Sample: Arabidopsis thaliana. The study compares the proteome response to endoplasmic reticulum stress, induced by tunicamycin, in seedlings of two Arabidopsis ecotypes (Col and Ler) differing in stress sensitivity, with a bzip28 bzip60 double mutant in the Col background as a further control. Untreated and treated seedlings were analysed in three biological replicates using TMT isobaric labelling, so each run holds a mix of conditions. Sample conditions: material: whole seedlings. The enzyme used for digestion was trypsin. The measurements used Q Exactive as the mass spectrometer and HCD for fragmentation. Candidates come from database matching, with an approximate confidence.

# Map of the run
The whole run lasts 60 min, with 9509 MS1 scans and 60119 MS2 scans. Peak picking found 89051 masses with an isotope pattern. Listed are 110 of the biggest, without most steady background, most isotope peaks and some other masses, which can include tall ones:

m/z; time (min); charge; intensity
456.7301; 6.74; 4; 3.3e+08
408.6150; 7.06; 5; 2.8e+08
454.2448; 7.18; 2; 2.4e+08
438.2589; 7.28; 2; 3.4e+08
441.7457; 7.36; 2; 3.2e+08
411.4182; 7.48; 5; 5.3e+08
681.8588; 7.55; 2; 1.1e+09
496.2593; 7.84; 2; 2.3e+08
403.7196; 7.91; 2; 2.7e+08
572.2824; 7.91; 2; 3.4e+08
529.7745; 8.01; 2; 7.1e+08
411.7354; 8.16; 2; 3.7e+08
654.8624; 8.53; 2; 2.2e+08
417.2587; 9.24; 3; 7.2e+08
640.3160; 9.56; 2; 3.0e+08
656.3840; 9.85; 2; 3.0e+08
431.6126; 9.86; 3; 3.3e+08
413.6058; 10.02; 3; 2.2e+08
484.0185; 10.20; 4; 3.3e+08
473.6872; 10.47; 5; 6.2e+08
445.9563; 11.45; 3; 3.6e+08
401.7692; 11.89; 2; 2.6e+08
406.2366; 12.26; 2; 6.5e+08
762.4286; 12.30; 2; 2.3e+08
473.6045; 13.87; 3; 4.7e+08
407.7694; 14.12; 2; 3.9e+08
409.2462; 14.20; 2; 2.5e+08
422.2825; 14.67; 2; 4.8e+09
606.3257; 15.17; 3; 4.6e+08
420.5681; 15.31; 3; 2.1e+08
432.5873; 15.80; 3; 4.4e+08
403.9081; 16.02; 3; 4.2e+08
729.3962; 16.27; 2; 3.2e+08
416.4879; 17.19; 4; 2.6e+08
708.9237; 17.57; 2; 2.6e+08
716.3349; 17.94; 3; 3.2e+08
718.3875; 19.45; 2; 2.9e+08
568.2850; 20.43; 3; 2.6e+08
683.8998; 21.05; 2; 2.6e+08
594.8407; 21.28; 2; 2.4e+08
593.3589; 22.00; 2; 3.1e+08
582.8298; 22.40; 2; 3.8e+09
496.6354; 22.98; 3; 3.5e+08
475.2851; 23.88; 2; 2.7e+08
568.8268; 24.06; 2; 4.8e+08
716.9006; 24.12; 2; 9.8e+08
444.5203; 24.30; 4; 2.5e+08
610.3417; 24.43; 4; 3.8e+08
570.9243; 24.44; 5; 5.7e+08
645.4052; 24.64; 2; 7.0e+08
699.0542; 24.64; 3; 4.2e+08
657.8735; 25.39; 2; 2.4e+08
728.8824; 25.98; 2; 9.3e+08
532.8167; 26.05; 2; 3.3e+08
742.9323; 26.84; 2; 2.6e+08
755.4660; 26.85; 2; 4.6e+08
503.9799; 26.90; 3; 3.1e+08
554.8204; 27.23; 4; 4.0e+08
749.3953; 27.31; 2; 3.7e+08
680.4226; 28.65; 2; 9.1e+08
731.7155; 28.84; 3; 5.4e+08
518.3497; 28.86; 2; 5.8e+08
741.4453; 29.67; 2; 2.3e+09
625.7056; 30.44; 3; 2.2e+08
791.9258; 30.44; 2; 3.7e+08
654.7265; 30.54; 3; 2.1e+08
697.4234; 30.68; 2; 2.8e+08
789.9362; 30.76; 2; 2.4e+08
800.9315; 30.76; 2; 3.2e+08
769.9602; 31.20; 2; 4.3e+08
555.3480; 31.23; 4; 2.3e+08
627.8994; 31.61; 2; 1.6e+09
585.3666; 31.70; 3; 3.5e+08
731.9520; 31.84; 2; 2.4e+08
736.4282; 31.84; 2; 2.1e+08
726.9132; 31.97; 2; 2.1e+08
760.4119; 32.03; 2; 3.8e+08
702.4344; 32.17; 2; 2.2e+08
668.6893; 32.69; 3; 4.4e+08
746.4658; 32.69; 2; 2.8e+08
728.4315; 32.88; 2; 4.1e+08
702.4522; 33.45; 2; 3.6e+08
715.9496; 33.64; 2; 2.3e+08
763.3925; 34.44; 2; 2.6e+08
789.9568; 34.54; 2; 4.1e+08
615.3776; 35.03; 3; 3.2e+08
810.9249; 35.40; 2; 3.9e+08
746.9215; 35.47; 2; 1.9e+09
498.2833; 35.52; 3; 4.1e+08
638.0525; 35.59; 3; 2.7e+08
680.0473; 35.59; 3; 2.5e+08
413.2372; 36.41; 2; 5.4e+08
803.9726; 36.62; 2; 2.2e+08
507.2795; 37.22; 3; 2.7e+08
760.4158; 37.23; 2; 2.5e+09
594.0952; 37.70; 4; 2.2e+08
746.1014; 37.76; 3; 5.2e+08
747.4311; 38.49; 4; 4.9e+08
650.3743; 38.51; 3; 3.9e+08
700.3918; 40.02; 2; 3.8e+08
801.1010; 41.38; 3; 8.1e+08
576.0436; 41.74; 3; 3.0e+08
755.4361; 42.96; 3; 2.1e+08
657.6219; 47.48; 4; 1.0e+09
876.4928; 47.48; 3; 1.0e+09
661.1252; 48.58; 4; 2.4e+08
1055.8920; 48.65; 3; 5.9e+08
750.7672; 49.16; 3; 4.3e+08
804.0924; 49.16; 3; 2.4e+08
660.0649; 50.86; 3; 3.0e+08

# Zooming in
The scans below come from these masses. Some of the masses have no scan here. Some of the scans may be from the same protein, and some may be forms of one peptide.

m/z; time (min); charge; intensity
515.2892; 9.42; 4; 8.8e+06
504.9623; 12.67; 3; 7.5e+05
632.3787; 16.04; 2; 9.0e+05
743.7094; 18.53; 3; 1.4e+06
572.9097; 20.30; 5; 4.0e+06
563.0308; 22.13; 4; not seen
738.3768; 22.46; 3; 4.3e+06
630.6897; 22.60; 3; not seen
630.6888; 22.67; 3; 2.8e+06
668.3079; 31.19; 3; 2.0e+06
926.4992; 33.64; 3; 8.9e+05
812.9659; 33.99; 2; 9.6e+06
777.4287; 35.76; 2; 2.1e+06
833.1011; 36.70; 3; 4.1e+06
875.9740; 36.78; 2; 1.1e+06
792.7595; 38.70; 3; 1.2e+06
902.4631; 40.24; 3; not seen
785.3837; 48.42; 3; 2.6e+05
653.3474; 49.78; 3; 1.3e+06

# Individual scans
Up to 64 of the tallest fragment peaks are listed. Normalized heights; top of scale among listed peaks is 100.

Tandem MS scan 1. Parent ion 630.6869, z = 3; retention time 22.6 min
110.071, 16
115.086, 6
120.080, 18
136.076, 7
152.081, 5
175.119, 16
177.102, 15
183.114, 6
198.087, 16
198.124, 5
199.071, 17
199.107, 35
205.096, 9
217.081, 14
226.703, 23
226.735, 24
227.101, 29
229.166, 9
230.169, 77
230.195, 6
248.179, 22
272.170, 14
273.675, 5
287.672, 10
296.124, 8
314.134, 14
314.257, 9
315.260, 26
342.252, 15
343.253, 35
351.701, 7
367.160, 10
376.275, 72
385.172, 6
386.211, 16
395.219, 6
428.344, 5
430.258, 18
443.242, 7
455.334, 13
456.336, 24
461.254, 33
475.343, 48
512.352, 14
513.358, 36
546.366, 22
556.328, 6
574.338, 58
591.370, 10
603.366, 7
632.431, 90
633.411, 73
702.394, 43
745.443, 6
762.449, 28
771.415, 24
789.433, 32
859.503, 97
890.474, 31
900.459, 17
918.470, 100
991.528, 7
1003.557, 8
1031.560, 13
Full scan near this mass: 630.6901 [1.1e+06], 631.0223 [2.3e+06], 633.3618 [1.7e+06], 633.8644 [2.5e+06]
Candidates, best first:
* (+229.16)-GSSLQSEIPESAVK(+229.16), firm, 99%
Source protein: Calcium-transporting ATPase 2, plasma membrane-type (ACA2, O81108)
Matched peaks:
internal-SE-H2O	199.071
internal-PE-CO	199.107
internal-SE	217.081
internal-PE	227.101
tag ion	230.169
internal-PES-H2O	296.124
internal-PES	314.134
y1	376.275
internal-PESA	385.172
y6²⁺	430.258
b3-H2O	443.242
b3	461.254
y2	475.343
b4-H2O	556.328
b4	574.338
y4	633.411
b5	702.394
y5	762.449
b6-H2O	771.415
b6	789.433
y6	859.503
a7	890.474
b7-H2O	900.459
b7	918.470
a8	1003.557
b8	1031.560

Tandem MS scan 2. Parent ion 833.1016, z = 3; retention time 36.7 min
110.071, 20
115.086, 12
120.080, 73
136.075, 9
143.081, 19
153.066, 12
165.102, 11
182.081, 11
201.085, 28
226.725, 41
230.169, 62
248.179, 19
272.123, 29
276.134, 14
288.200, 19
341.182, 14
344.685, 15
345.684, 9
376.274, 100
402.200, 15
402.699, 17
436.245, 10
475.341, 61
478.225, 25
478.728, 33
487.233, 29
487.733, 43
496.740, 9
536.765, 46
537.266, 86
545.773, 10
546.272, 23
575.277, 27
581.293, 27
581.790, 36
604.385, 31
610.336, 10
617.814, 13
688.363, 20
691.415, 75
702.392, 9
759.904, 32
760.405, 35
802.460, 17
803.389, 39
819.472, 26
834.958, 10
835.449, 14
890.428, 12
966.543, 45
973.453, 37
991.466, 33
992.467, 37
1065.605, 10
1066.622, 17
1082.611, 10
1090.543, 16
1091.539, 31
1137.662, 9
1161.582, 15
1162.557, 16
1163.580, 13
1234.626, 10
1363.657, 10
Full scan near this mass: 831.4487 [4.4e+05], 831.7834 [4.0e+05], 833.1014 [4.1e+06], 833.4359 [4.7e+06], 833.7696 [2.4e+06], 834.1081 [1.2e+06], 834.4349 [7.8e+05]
Candidates, best first:
* (+229.16)-ANC(+57.02)IDSTVAAEAVFQSEVK(+229.16), firm, 99%
Source protein: rRNA 2'-O-methyltransferase fibrillarin 1 (FIB1, Q9FEF8)
Matched peaks:
immonium F	120.080
tag ion	230.169
internal-AAE	272.123
y1	376.274
y2	475.341
b3	575.277
y3	604.385
b4	688.363
y4	691.415
y5-NH3	802.460
b5	803.389
y5	819.472
b6	890.428
y6	966.543
b7-H2O	973.453
b7	991.466
b7 13C	992.467
y7	1065.605
b8	1090.543
b9	1161.582

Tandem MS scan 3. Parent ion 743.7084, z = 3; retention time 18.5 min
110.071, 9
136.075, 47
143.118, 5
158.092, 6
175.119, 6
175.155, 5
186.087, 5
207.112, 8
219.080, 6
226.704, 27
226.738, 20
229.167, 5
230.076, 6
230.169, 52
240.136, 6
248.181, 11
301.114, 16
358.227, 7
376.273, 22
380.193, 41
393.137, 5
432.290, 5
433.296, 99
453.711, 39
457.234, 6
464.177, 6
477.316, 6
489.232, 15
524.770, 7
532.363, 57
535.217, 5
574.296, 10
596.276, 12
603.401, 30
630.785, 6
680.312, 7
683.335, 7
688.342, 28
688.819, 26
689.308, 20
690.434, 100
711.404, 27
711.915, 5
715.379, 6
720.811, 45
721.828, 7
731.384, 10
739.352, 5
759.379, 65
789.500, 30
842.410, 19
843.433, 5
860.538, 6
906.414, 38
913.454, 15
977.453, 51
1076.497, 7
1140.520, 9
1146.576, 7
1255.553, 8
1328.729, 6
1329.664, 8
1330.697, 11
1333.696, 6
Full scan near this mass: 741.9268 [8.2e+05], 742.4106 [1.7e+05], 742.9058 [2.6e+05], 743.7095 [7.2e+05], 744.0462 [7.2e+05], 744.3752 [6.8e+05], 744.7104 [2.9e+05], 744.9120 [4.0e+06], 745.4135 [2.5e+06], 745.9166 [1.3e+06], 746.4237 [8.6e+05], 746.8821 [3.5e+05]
Candidates, best first:
* (+229.16)-QSENAM(+15.99)AYDNAVSAVGK(+229.16), firm, 99%
Source protein: Emb2734 (AXX17_At5g19740, A0A178UQ41)
Matched peaks:
immonium Y	136.075
internal-NA-CO	158.092
internal-NA	186.087
internal-AM(+15.99)	219.080
internal-DN	230.076
tag ion	230.169
internal-DNA	301.114
b1	358.227
y1	376.273
internal-YDN	393.137
y2	433.296
internal-AYDN	464.177
y3	532.363
b3	574.296
y4	603.401
b4	688.342
y5	690.434
a5	731.384
b5	759.379
y6	789.500
b6-CH4SO	842.410
y7	860.538
b6	906.414
b7-CH4SO	913.454
b7	977.453
b8	1140.520

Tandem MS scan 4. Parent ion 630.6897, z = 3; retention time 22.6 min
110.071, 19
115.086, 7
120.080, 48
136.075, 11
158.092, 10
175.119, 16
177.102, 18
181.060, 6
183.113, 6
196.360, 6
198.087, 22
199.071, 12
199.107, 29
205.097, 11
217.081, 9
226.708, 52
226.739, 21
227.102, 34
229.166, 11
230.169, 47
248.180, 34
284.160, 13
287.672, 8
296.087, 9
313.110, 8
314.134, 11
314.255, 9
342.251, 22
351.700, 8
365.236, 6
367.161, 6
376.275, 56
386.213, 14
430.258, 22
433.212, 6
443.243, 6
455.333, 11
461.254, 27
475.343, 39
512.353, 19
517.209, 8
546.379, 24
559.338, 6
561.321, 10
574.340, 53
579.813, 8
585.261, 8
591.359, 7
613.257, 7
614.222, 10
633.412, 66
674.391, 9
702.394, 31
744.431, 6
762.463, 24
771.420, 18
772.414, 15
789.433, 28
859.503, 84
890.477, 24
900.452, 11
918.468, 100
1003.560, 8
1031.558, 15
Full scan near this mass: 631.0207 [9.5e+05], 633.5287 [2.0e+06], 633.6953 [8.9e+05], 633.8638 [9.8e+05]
Same precursor as scan 1 and at about the same time. The peaks in common include that scan's b7, b8, y1, y2, y4, y5, y6 and y6²⁺.
Candidates, best first:
* (+229.16)-GSSLQSEIPESAVK(+229.16), firm, 99%
Source protein: Calcium-transporting ATPase 2, plasma membrane-type (ACA2, O81108)
Matched peaks:
internal-SE-H2O	199.071
internal-PE-CO	199.107
internal-SE	217.081
internal-PE	227.102
tag ion	230.169
internal-PES	314.134
y1	376.275
y6²⁺	430.258
b3-H2O	443.243
b3	461.254
y2	475.343
y3	546.379
b4	574.340
y4	633.412
b5	702.394
y5-H2O	744.431
y5	762.463
b6-H2O	771.420
b6-NH3	772.414
b6	789.433
y6	859.503
a7	890.477
b7-H2O	900.452
b7	918.468
a8	1003.560
b8	1031.558

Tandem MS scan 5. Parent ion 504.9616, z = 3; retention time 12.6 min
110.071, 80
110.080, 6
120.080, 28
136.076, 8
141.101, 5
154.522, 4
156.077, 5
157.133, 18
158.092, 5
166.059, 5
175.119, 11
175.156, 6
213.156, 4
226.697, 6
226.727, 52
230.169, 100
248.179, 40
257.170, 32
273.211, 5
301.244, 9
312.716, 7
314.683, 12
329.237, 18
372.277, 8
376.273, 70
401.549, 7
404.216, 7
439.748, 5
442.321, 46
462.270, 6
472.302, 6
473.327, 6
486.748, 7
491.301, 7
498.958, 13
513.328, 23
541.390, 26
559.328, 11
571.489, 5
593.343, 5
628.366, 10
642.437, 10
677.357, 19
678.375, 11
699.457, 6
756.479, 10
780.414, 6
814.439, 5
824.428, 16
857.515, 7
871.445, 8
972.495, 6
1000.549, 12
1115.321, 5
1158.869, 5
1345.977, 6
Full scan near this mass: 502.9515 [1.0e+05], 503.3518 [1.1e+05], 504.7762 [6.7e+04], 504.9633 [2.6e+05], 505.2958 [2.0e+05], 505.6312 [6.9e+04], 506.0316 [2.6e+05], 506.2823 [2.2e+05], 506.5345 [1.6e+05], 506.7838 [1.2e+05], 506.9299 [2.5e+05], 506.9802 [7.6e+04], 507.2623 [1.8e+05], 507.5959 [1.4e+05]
Candidates, best first:
* (+229.16)-VLVTGGEDHK(+229.16), firm, 99%
Source protein: Katanin p80 WD40 repeat-containing subunit B1 homolog KTN80.3 (KTN80.3, F4KB17) (or a close relative)
Matched peaks:
immonium H	110.071
internal-LV	213.156
tag ion	230.169
y2²⁺	257.170
a1	301.244
y3²⁺	314.683
b1	329.237
y1	376.273
b2	442.321
y7²⁺	486.748
precursor-H2O³⁺	498.958
y2	513.328
b3	541.390
y3	628.366
b4	642.437
b5	699.457
b6	756.479
y6	871.445
y7	972.495
b8	1000.549

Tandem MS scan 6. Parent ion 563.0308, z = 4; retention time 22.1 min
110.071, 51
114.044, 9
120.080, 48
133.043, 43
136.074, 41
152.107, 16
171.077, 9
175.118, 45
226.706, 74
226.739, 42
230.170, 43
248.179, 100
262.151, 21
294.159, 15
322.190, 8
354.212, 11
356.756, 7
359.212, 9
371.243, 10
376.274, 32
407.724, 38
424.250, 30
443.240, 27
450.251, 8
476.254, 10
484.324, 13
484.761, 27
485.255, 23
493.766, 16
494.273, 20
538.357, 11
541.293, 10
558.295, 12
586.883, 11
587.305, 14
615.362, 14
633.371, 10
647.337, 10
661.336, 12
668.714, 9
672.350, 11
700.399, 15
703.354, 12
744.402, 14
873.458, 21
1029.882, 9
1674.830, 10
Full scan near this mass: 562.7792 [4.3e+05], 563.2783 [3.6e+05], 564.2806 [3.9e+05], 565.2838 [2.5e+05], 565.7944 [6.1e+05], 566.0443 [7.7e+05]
Candidates, best first: no confident match

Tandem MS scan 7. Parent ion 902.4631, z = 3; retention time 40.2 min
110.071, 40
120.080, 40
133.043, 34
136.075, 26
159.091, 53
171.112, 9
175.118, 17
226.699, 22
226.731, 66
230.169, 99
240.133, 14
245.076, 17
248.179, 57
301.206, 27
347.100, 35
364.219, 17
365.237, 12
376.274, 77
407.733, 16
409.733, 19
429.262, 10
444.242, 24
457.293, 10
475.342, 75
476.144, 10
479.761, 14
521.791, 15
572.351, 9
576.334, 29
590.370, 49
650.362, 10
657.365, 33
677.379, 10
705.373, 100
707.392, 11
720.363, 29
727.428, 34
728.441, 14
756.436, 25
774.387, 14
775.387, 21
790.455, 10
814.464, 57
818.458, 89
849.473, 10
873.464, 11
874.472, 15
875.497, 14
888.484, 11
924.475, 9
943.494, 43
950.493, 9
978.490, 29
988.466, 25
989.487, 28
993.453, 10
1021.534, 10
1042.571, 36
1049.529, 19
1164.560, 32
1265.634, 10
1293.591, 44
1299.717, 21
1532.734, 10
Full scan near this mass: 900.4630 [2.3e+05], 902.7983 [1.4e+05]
Candidates, best first:
* (+229.16)-AAGFEIC(+57.02)ADELGSIVESHDVK(+229.16), firm, 99%
Source protein: Calcium-transporting ATPase 2, plasma membrane-type (ACA2, O81108)
Matched peaks:
immonium H	110.071
immonium F	120.080
immonium C(cam)	133.043
internal-LG	171.112
tag ion	230.169
internal-DE	245.076
b1	301.206
internal-C(+57.02)AD	347.100
y4²⁺	364.219
y1	376.274
y5²⁺	407.733
b3	429.262
y2	475.342
internal-C(+57.02)ADE	476.144
y7²⁺	521.791
y3-H2O	572.351
b4	576.334
y3	590.370
y10²⁺	650.362
a5	677.379
b5	705.373
y4	727.428
y4 13C	728.441
a6	790.455
y5	814.464
b6	818.458
y6	943.494
a7	950.493
b7	978.490
a8	1021.534
y7	1042.571
b8	1049.529
b9	1164.560
b10	1293.591
y10	1299.717
b13-H2O	1532.734

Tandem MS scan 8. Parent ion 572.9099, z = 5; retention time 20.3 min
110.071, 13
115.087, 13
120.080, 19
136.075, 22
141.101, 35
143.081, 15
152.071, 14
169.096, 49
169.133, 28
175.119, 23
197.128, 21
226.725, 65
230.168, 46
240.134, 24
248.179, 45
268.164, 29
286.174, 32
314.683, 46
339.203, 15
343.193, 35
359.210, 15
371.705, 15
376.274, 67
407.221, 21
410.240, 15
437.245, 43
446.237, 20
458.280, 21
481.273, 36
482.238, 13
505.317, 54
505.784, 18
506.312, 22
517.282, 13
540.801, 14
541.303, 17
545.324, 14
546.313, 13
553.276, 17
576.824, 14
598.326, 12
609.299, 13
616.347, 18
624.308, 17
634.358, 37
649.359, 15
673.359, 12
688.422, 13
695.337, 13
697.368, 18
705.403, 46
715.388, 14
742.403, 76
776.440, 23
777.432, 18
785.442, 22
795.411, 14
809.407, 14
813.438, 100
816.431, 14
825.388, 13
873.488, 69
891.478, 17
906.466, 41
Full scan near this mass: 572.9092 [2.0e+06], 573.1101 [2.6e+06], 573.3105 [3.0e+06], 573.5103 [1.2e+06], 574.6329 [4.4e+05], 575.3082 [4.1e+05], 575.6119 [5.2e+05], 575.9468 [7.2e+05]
Candidates, best first:
* (+229.16)-VGAGGGGGAPVAAAAPAAGGGAAAAPAAEEK(+229.16), good, 90%
Source protein: Large ribosomal subunit protein P1w (RPP1A, Q8LCW9)
Matched peaks:
tag ion	230.168
internal-AAP	240.134
internal-APV	268.164
internal-APVA	339.203
y1	376.274
internal-PVAAA	410.240
y6²⁺	437.245
internal-PVAAAA	481.273
y2	505.317
y2 13C	506.312
y3-H2O	616.347
y3	634.358
y4	705.403
b8	742.403
y5	776.440
y5 13C	777.432
a9	785.442
b9	813.438
y6	873.488

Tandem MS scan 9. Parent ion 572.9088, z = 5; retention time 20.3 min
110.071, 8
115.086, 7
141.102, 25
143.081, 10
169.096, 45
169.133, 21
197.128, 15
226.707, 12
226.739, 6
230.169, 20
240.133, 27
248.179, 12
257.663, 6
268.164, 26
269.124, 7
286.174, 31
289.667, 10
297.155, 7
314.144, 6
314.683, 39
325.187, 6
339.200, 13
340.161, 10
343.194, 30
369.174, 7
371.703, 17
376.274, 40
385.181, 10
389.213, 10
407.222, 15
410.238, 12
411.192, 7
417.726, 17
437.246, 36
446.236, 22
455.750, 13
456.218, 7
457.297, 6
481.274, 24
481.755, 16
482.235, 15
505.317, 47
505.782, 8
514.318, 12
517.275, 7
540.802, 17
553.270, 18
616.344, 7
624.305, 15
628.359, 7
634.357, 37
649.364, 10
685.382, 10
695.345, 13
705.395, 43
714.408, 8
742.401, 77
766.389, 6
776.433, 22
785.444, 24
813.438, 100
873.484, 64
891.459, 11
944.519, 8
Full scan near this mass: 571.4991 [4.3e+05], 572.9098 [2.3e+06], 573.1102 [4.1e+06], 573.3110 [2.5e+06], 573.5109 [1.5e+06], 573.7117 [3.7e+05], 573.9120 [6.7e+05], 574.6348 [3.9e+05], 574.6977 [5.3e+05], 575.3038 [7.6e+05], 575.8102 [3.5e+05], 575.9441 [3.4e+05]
The same precursor as scan 8 and at about the same time. The peaks in common include that scan's b9, y1, y2, y3, y4, y5, y6 and y6²⁺.
Candidates, best first:
* (+229.16)-VGAGGGGGAPVAAAAPAAGGGAAAAPAAEEK(+229.16), good, 90%
Source protein: Large ribosomal subunit protein P1w (RPP1A, Q8LCW9)
Matched peaks:
internal-AA-CO	115.086
internal-AP-CO	141.102
internal-AA	143.081
internal-AP	169.096
internal-PV-CO	169.133
internal-PV	197.128
tag ion	230.169
internal-AAP	240.133
internal-APV	268.164
internal-PAAG	297.155
internal-GAPV	325.187
internal-APVA	339.200
internal-PAAE	369.174
y1	376.274
internal-PVAAA	410.238
internal-PAAGGG	411.192
y6²⁺	437.246
b3	457.297
internal-PVAAAA	481.274
y2	505.317
b4	514.318
y3-H2O	616.344
b6	628.359
y3	634.357
b7	685.382
y4	705.395
a8	714.408
b8	742.401
y5	776.433
a9	785.444
b9	813.438
y6	873.484
y7	944.519

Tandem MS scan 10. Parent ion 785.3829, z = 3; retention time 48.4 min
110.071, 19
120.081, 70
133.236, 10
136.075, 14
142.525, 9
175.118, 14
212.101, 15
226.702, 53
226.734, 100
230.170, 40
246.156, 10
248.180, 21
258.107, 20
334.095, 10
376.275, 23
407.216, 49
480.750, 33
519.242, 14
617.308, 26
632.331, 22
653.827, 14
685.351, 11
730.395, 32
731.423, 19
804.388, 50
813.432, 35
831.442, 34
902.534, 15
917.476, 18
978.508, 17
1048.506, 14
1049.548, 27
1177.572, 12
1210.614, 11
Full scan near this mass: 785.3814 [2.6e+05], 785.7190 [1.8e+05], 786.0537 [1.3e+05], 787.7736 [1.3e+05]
Candidates, best first:
* (+229.16)-NDGTITFAQEMLGDLSGEAR, firm, 99%
Source protein: Small ribosomal subunit protein mS80 (rPPR6) (At3g02650, P0C896)
Matched peaks:
immonium F	120.081
y1	175.118
tag ion	230.170
y2	246.156
internal-QE	258.107
y5	519.242
b4	617.308
y6	632.331
b5	730.395
y8	804.388
b6-H2O	813.432
b6	831.442
y9	917.476
b7	978.508
y10	1048.506
b8	1049.548
precursor²⁺	1177.572

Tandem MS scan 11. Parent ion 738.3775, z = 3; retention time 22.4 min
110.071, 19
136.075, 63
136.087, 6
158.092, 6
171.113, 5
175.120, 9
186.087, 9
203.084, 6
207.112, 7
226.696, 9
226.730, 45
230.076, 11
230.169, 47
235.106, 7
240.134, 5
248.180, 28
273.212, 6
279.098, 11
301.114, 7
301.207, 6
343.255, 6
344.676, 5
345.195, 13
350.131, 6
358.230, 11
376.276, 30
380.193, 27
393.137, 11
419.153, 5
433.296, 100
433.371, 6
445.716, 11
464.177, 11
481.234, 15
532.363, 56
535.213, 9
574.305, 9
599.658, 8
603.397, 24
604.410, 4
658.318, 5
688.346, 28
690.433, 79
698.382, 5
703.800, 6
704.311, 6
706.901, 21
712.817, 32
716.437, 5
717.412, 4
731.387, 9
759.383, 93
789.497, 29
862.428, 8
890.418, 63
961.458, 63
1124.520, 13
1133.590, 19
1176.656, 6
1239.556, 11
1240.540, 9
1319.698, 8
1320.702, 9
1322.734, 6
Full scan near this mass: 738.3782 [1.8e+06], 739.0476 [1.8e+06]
Relative to scan 3, this peptide measures about 15.99 Da lighter. The peaks in common include scan 3's b4, b5, y1, y2, y3, y4, y5 and y6. Shifted by that mass: that scan's b6 to 890.418, b7 to 961.458, b8 to 1124.520.
Candidates, best first:
* (+229.16)-QSENAMAYDNAVSAVGK(+229.16), firm, 99%
Source protein: Emb2734 (AXX17_At5g19740, A0A178UQ41)
Matched peaks:
immonium Y	136.075
internal-NA-CO	158.092
internal-AV	171.113
internal-NA	186.087
internal-AM	203.084
internal-AY-CO	207.112
internal-DN	230.076
tag ion	230.169
internal-AY	235.106
internal-YD	279.098
internal-DNA	301.114
internal-AYD	350.131
b1	358.230
y1	376.276
internal-YDN	393.137
y2	433.296
internal-AYDN	464.177
y3	532.363
b3	574.305
y4	603.397
y4 13C	604.410
b4	688.346
y5	690.433
a5	731.387
b5	759.383
y6	789.497
a6	862.428
b6	890.418
b7	961.458
b8	1124.520
b9	1239.556
b9 13C	1240.540

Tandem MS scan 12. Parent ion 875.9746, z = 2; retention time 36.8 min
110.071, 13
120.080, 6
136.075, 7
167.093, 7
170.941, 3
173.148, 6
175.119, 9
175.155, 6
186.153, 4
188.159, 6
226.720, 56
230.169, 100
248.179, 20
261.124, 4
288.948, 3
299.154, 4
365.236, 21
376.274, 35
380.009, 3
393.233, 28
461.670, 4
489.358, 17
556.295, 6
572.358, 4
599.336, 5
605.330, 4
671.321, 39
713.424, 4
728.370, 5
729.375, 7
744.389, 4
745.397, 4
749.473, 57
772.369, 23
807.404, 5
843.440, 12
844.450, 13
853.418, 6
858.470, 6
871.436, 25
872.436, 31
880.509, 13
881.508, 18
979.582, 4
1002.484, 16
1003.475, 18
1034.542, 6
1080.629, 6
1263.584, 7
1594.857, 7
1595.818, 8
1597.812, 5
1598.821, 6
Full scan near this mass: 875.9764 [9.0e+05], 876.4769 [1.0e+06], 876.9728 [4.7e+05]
Candidates, best first:
* (+229.16)-YYDTVMPYLK(+229.16), firm, 99%
Source protein: Emb2734 (AXX17_At5g19740, A0A178UQ41)
Matched peaks:
immonium Y	136.075
tag ion	230.169
internal-PY	261.124
a1	365.236
y1	376.274
b1	393.233
y2	489.358
b2	556.295
b3	671.321
y4	749.473
b4	772.369
a5	843.440
a5 13C	844.450
b5-H2O	853.418
b5	871.436
y5	880.509
y6	979.582
b6	1002.484
b6 13C	1003.475
y7	1080.629

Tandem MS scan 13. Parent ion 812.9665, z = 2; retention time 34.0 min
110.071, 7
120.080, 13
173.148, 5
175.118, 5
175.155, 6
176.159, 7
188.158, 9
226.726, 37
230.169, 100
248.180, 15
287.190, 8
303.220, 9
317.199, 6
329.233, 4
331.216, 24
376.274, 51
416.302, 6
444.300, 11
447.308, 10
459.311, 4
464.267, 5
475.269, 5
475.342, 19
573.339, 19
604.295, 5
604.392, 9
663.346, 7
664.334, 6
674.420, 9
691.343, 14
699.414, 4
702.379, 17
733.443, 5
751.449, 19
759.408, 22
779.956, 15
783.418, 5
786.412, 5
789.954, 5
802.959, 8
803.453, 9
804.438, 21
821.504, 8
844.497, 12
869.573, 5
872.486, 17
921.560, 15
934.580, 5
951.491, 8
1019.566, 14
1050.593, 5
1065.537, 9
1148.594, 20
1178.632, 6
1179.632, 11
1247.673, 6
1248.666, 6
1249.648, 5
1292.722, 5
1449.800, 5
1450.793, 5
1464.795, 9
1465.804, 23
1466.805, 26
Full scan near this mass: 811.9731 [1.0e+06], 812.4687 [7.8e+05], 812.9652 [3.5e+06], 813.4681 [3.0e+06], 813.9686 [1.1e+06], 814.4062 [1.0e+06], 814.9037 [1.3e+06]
Candidates, best first:
* (+229.16)-SSAESLFNLAK(+229.16), firm, 99%
Source protein: Emb2734 (AXX17_At5g19740, A0A178UQ41)
Matched peaks:
immonium F	120.080
tag ion	230.169
b1	317.199
y1	376.274
y2	447.308
b3	475.269
a5	663.346
b5	691.343
b6-H2O	786.412
b6	804.438
y5	821.504
y6	934.580
b7	951.491
b8	1065.537
b9	1178.632
b10	1249.648

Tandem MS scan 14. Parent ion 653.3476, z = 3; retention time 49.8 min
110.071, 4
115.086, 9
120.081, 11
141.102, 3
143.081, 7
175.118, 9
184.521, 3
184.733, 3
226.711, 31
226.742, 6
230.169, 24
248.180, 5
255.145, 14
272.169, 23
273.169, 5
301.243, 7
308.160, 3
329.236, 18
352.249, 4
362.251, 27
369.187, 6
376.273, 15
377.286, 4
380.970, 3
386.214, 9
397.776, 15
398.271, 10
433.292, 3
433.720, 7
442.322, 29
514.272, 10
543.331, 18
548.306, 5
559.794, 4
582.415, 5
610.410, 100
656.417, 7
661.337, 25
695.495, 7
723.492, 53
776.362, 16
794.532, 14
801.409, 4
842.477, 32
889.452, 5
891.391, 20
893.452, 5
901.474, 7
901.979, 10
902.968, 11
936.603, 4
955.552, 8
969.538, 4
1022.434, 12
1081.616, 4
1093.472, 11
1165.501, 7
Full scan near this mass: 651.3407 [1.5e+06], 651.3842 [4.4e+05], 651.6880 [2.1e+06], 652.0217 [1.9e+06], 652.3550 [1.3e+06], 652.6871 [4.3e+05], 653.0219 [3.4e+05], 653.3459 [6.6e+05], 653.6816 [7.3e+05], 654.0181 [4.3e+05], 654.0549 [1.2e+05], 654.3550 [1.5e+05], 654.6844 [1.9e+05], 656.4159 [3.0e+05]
Candidates, best first:
* (+229.16)-VLPALAAAMDDFQNPR, firm, 99%
Source protein: Emb2734 (AXX17_At5g19740, A0A178UQ41)
Matched peaks:
internal-AA-CO	115.086
immonium F	120.081
internal-AA	143.081
y1	175.118
tag ion	230.169
y2-NH3	255.145
y2	272.169
y2 13C	273.169
a1	301.243
b1	329.236
y3-NH3	369.187
y3	386.214
b2	442.322
y4	514.272
a4	582.415
b4	610.410
y5	661.337
a5	695.495
b5	723.492
y6	776.362
b6	794.532
y7	891.391
b8	936.603
y8	1022.434
y9	1093.472

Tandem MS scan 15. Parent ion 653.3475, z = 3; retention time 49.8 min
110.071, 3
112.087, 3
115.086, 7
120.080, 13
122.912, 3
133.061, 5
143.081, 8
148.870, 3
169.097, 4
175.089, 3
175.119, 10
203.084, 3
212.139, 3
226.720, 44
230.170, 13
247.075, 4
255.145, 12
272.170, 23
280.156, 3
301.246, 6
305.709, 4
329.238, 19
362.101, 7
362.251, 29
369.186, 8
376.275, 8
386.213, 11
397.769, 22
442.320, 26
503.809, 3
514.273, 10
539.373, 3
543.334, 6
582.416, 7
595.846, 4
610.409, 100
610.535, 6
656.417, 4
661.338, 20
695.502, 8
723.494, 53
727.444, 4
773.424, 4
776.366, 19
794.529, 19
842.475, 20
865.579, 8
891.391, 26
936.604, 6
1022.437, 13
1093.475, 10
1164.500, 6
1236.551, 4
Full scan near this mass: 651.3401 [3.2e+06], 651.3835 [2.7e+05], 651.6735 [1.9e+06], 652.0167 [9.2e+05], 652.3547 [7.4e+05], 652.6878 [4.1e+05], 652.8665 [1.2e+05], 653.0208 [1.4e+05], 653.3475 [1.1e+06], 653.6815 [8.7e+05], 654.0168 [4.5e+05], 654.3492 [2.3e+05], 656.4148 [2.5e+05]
The same precursor as scan 14 and at about the same time. The peaks in common include that scan's y2, y3, y4, y5, y6, y7, y8 and y9.
Candidates, best first:
* (+229.16)-VLPALAAAMDDFQNPR, firm, 99%
Source protein: Emb2734 (AXX17_At5g19740, A0A178UQ41)
Matched peaks:
immonium R-NH3	112.087
internal-AA-CO	115.086
immonium F	120.080
internal-AA	143.081
internal-PA	169.097
internal-AM-CO	175.089
y1	175.119
internal-AM	203.084
tag ion	230.170
internal-MD	247.075
y2-NH3	255.145
y2	272.170
a1	301.246
b1	329.238
internal-MDD	362.101
y3-NH3	369.186
y3	386.213
b2	442.320
y4	514.273
b3	539.373
a4	582.416
b4	610.409
y5	661.338
a5	695.502
b5	723.494
y6	776.366
b6	794.529
y7	891.391
b8	936.604
y8	1022.437
y9	1093.475
y10	1164.500

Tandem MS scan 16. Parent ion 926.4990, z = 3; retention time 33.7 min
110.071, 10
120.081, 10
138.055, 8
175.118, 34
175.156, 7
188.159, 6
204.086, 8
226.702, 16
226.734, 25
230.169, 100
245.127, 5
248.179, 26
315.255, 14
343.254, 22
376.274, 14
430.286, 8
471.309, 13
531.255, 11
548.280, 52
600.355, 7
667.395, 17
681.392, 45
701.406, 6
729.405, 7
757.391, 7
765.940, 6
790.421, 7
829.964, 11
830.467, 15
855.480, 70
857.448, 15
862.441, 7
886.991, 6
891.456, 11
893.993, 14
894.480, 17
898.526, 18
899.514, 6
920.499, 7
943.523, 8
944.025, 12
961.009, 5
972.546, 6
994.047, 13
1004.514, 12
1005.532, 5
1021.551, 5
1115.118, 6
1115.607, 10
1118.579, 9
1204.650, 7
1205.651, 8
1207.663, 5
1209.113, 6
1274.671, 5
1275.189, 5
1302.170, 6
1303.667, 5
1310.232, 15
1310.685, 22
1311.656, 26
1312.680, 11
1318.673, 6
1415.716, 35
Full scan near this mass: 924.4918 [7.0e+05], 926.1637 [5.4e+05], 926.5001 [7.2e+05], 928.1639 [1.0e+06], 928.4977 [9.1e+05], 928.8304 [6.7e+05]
Candidates, best first:
* (+229.16)-LQQ(+0.98)EQFK(+229.16)PAEQVTLEPFER isolated at M+1, good, 85%
Source protein: rRNA 2'-O-methyltransferase fibrillarin 1 (FIB1, Q9FEF8) (or a close relative)
Matched peaks:
immonium F	120.081
y1	175.118
tag ion	230.169
internal-PF	245.127
a1	315.255
b1	343.254
b2	471.309
y4-NH3	531.255
y4	548.280
b3	600.355
b7²⁺	681.392
a4	701.406
b4	729.405
y6	790.421
b10²⁺	829.964
b10²⁺ 13C	830.467
b5	857.448
y13²⁺	886.991
y7	891.456
b11²⁺	893.993
b11²⁺ 13C	894.480
precursor-NH3³⁺	920.499
b12²⁺	943.523
b12²⁺ 13C	944.025
b13²⁺	994.047
b6	1004.514
b6 13C	1005.532
b15²⁺	1115.118
b15²⁺ 13C	1115.607
y9	1118.579
y18-NH3²⁺	1209.113
y11	1318.673
y12	1415.716

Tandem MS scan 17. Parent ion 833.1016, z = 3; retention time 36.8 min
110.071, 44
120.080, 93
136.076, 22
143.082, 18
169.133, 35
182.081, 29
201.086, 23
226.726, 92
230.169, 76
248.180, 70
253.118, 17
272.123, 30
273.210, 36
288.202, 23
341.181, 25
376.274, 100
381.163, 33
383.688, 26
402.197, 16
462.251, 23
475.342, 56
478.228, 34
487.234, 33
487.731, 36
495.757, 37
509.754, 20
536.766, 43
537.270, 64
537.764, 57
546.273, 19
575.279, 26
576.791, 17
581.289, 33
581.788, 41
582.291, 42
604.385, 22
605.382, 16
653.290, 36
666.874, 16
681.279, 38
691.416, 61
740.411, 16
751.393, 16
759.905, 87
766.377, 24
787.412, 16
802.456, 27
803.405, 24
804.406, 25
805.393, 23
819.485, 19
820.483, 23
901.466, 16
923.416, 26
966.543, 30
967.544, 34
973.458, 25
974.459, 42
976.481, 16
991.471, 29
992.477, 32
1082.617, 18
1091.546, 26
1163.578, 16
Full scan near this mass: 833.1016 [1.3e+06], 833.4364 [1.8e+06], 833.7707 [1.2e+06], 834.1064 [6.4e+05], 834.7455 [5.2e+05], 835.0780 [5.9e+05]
Same precursor as scan 2 and at about the same time. The peaks in common include that scan's b3, b7, y1, y2, y3, y4 and y6.
Candidates, best first:
* (+229.16)-ANC(+57.02)IDSTVAAEAVFQSEVK(+229.16), firm, 99%
Source protein: rRNA 2'-O-methyltransferase fibrillarin 1 (FIB1, Q9FEF8)
Matched peaks:
immonium F	120.080
tag ion	230.169
internal-AAE	272.123
a1	273.210
y1	376.274
y2	475.342
b3	575.279
y3	604.385
y3 13C	605.382
y4	691.416
y5-NH3	802.456
y6	966.543
y6 13C	967.544
b7-H2O	973.458
b7	991.471
b7 13C	992.477

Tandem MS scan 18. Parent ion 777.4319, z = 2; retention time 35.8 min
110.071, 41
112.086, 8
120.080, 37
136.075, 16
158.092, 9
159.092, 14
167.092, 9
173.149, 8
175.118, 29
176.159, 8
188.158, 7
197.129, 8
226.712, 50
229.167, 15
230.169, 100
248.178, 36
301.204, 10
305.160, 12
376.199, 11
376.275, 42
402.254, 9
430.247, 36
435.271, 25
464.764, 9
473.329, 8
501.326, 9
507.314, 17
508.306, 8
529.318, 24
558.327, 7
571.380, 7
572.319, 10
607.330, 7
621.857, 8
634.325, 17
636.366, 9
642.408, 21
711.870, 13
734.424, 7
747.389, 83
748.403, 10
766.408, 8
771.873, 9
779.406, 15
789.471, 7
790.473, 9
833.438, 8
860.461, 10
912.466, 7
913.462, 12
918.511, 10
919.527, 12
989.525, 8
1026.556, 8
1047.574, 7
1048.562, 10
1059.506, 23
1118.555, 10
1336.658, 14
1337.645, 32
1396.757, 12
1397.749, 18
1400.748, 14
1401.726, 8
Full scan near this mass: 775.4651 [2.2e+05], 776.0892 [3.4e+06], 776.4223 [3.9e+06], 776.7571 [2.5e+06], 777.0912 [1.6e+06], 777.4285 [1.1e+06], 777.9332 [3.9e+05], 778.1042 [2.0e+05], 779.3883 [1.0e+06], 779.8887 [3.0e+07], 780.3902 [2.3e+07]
Candidates, best first:
* (+229.16)-AEVLFEEMK(+229.16), fair, 75%
* (+229.16)-ALDLFEEMK(+229.16), speculative, 20%
Source protein: Small ribosomal subunit protein mS80 (rPPR6) (At3g02650, P0C896), if the peptide is right
Matched peaks (first sequence):
immonium F	120.080
tag ion	230.169
b1	301.204
y1	376.275
a2	402.254
b2	430.247
a3	501.326
y2	507.314
b3	529.318
y3	636.366
b4	642.408
y4-H2O	747.389
y4-H2O 13C	748.403
b5	789.471
y5	912.466
b6	918.511

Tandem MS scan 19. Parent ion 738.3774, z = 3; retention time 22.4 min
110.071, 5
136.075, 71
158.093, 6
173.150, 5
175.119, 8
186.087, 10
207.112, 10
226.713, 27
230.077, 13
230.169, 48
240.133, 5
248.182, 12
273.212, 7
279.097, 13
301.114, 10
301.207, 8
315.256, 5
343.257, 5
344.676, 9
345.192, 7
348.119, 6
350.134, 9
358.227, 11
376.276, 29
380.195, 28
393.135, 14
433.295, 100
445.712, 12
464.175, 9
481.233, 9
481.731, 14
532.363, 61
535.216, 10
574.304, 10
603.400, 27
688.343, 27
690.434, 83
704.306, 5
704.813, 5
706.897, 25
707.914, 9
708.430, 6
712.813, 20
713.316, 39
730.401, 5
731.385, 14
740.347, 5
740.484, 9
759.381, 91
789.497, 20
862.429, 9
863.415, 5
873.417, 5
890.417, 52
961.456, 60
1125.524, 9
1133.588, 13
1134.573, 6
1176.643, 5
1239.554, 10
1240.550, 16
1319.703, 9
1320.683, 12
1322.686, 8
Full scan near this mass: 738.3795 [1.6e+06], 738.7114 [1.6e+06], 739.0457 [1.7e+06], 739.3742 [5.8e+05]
The same precursor as scan 11 and at about the same time. Shared peaks include that scan's b7, b9, y1, y2, y3, y4, y5 and y6.
Candidates, best first:
* (+229.16)-QSENAMAYDNAVSAVGK(+229.16), firm, 99%
Source protein: Emb2734 (AXX17_At5g19740, A0A178UQ41)
Matched peaks:
immonium Y	136.075
internal-NA-CO	158.093
internal-NA	186.087
internal-DN	230.077
tag ion	230.169
internal-YD	279.097
internal-DNA	301.114
internal-AYD	350.134
b1	358.227
y1	376.276
internal-YDN	393.135
y2	433.295
internal-AYDN	464.175
y3	532.363
b3	574.304
y4	603.400
b4	688.343
y5	690.434
a5	731.385
b5	759.381
y6	789.497
a6	862.429
b6	890.417
b7	961.456
b9	1239.554

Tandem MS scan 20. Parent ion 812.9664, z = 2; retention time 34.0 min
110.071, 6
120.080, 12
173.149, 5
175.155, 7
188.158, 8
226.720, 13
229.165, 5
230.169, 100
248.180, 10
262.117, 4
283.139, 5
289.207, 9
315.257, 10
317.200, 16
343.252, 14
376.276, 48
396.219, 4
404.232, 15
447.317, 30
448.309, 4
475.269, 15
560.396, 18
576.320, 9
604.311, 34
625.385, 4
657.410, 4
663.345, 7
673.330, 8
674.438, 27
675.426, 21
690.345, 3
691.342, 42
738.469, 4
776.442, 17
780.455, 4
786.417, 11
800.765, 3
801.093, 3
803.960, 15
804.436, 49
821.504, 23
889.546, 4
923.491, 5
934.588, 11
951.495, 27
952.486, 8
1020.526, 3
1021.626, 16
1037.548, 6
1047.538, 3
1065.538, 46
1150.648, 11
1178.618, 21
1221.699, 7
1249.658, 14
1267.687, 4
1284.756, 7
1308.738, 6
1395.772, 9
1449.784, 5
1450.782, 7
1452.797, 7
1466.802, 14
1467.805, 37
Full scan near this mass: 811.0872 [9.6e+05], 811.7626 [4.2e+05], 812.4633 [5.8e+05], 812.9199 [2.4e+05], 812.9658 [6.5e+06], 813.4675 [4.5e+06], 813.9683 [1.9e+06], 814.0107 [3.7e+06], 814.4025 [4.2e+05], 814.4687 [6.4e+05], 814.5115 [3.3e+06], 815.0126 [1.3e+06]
The same precursor as scan 13 and at about the same time. The peaks in common include scan 13's b7, b8, b9, b10, y1, y2, y5 and y6.
Candidates, best first:
* (+229.16)-SSAESLFNLAK(+229.16), firm, 99%
Source protein: Emb2734 (AXX17_At5g19740, A0A178UQ41)
Matched peaks:
immonium F	120.080
tag ion	230.169
internal-FN	262.117
a1	289.207
b1	317.200
y1	376.276
b2	404.232
y2	447.317
b3	475.269
y3	560.396
a4	576.320
b4	604.311
y4-NH3	657.410
a5	663.345
b5-H2O	673.330
y4	674.438
b5	691.342
a6	776.442
b6-H2O	786.417
precursor-H2O²⁺	803.960
b6	804.436
y5	821.504
a7	923.491
y6	934.588
b7	951.495
b7 13C	952.486
y7	1021.626
a8	1037.548
b8-H2O	1047.538
b8	1065.538
y8	1150.648
b9	1178.618
y9	1221.699
b10	1249.658
y10	1308.738

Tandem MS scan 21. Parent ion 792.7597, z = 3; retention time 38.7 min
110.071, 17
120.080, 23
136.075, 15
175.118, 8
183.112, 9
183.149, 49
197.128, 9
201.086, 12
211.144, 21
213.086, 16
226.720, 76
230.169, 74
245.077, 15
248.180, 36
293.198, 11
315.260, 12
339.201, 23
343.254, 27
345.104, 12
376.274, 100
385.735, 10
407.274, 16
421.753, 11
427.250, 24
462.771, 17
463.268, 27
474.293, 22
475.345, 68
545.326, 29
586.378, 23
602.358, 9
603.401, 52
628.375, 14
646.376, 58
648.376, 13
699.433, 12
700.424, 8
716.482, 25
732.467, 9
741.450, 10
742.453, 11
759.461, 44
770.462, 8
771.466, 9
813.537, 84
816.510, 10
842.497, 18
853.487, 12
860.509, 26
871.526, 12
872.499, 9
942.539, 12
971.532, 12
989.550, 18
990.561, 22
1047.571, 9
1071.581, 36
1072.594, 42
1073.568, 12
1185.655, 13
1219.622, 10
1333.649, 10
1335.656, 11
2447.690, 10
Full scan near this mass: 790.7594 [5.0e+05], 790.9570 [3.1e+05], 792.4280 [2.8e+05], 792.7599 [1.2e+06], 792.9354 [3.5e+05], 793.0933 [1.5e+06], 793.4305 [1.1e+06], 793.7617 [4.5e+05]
Candidates, best first:
* (+229.16)-LMATLTEGGDDETPLQVK(+229.16), firm, 99%
Source protein: Calcium-transporting ATPase 2, plasma membrane-type (ACA2, O81108)
Matched peaks:
internal-PL-CO	183.149
internal-PL	211.144
tag ion	230.169
internal-DE	245.077
a1	315.260
internal-PLQ	339.201
b1	343.254
internal-GGDD	345.104
y1	376.274
y5²⁺	407.274
b2	474.293
y2	475.345
b3	545.326
y3-NH3	586.378
y3	603.401
b4-H2O	628.375
b4	646.376
y4	716.482
b5-H2O	741.450
b5	759.461
y5	813.537
b6-H2O	842.497
b6	860.509
b7-H2O	971.532
b7	989.550
b7 13C	990.561
b11	1333.649

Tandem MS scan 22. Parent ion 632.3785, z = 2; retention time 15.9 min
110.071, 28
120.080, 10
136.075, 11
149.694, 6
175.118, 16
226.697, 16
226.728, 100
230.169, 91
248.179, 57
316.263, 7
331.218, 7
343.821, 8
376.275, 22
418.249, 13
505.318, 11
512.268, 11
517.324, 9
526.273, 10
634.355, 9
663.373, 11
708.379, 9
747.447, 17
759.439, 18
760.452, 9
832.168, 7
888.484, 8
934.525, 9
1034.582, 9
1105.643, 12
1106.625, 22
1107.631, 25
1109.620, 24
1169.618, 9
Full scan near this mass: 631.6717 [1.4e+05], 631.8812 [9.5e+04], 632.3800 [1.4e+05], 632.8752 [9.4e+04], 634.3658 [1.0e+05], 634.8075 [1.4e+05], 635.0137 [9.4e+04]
Candidates, best first:
* (+229.16)-TSVLEEK(+229.16), firm, 99%
Source protein: Emb2734 (AXX17_At5g19740, A0A178UQ41)
Matched peaks:
tag ion	230.169
b1	331.218
y1	376.275
b2	418.249
y2	505.318
b3	517.324
y3	634.355
y4	747.447
b5	759.439
b5 13C	760.452
b6	888.484

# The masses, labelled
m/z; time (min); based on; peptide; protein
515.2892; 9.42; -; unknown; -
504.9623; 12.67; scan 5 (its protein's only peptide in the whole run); (+229.16)-VLVTGGEDHK(+229.16); KTN80.3 (or a close relative) (rests on one peptide)
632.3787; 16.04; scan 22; (+229.16)-TSVLEEK(+229.16); Emb2734 (A0A178UQ41)
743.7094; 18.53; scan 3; (+229.16)-QSENAM(+15.99)AYDNAVSAVGK(+229.16); Emb2734 (A0A178UQ41)
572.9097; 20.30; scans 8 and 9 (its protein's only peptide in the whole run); (+229.16)-VGAGGGGGAPVAAAAPAAGGGAAAAPAAEEK(+229.16); RPP1A (rests on one peptide)
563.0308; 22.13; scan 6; unknown; -
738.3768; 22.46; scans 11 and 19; (+229.16)-QSENAMAYDNAVSAVGK(+229.16); Emb2734 (A0A178UQ41)
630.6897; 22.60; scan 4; (+229.16)-GSSLQSEIPESAVK(+229.16); ACA2
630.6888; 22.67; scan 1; (+229.16)-GSSLQSEIPESAVK(+229.16); ACA2
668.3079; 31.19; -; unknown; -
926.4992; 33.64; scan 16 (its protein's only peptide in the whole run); (+229.16)-LQQ(+0.98)EQFK(+229.16)PAEQVTLEPFER isolated at M+1; FIB1 (or a close relative) (rests on one peptide)
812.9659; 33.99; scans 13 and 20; (+229.16)-SSAESLFNLAK(+229.16); Emb2734 (A0A178UQ41)
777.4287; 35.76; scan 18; (+229.16)-AEVLFEEMK(+229.16) (uncertain); At3g02650, if the peptide is right
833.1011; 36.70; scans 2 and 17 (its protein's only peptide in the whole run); (+229.16)-ANC(+57.02)IDSTVAAEAVFQSEVK(+229.16); FIB1 (rests on one peptide)
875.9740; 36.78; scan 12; (+229.16)-YYDTVMPYLK(+229.16); Emb2734 (A0A178UQ41)
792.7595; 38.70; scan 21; (+229.16)-LMATLTEGGDDETPLQVK(+229.16); ACA2
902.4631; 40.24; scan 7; (+229.16)-AAGFEIC(+57.02)ADELGSIVESHDVK(+229.16); ACA2
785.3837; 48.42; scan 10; (+229.16)-NDGTITFAQEMLGDLSGEAR; At3g02650
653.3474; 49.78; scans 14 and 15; (+229.16)-VLPALAAAMDDFQNPR; Emb2734 (A0A178UQ41)

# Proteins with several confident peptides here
- Scans 1, 4, 7 and 21: 3 peptides of Calcium-transporting ATPase 2, plasma membrane-type (ACA2, O81108). These scans cover residues 91-111, 330-347 and 482-495 of its 1014 residues.
- Scans 2, 16 and 17: 2 peptides of rRNA 2'-O-methyltransferase fibrillarin 1 (FIB1, Q9FEF8). These scans cover residues 250-268 and 270-288 of its 308 residues. 1 of the peptides could also come from a close relative.
- Scans 3, 11, 12, 13, 14, 15, 19, 20 and 22: 5 peptides of Emb2734 (AXX17_At5g19740, A0A178UQ41). These scans cover residues 40-50, 462-477, 542-551, 683-689 and 981-997 of its 1116 residues.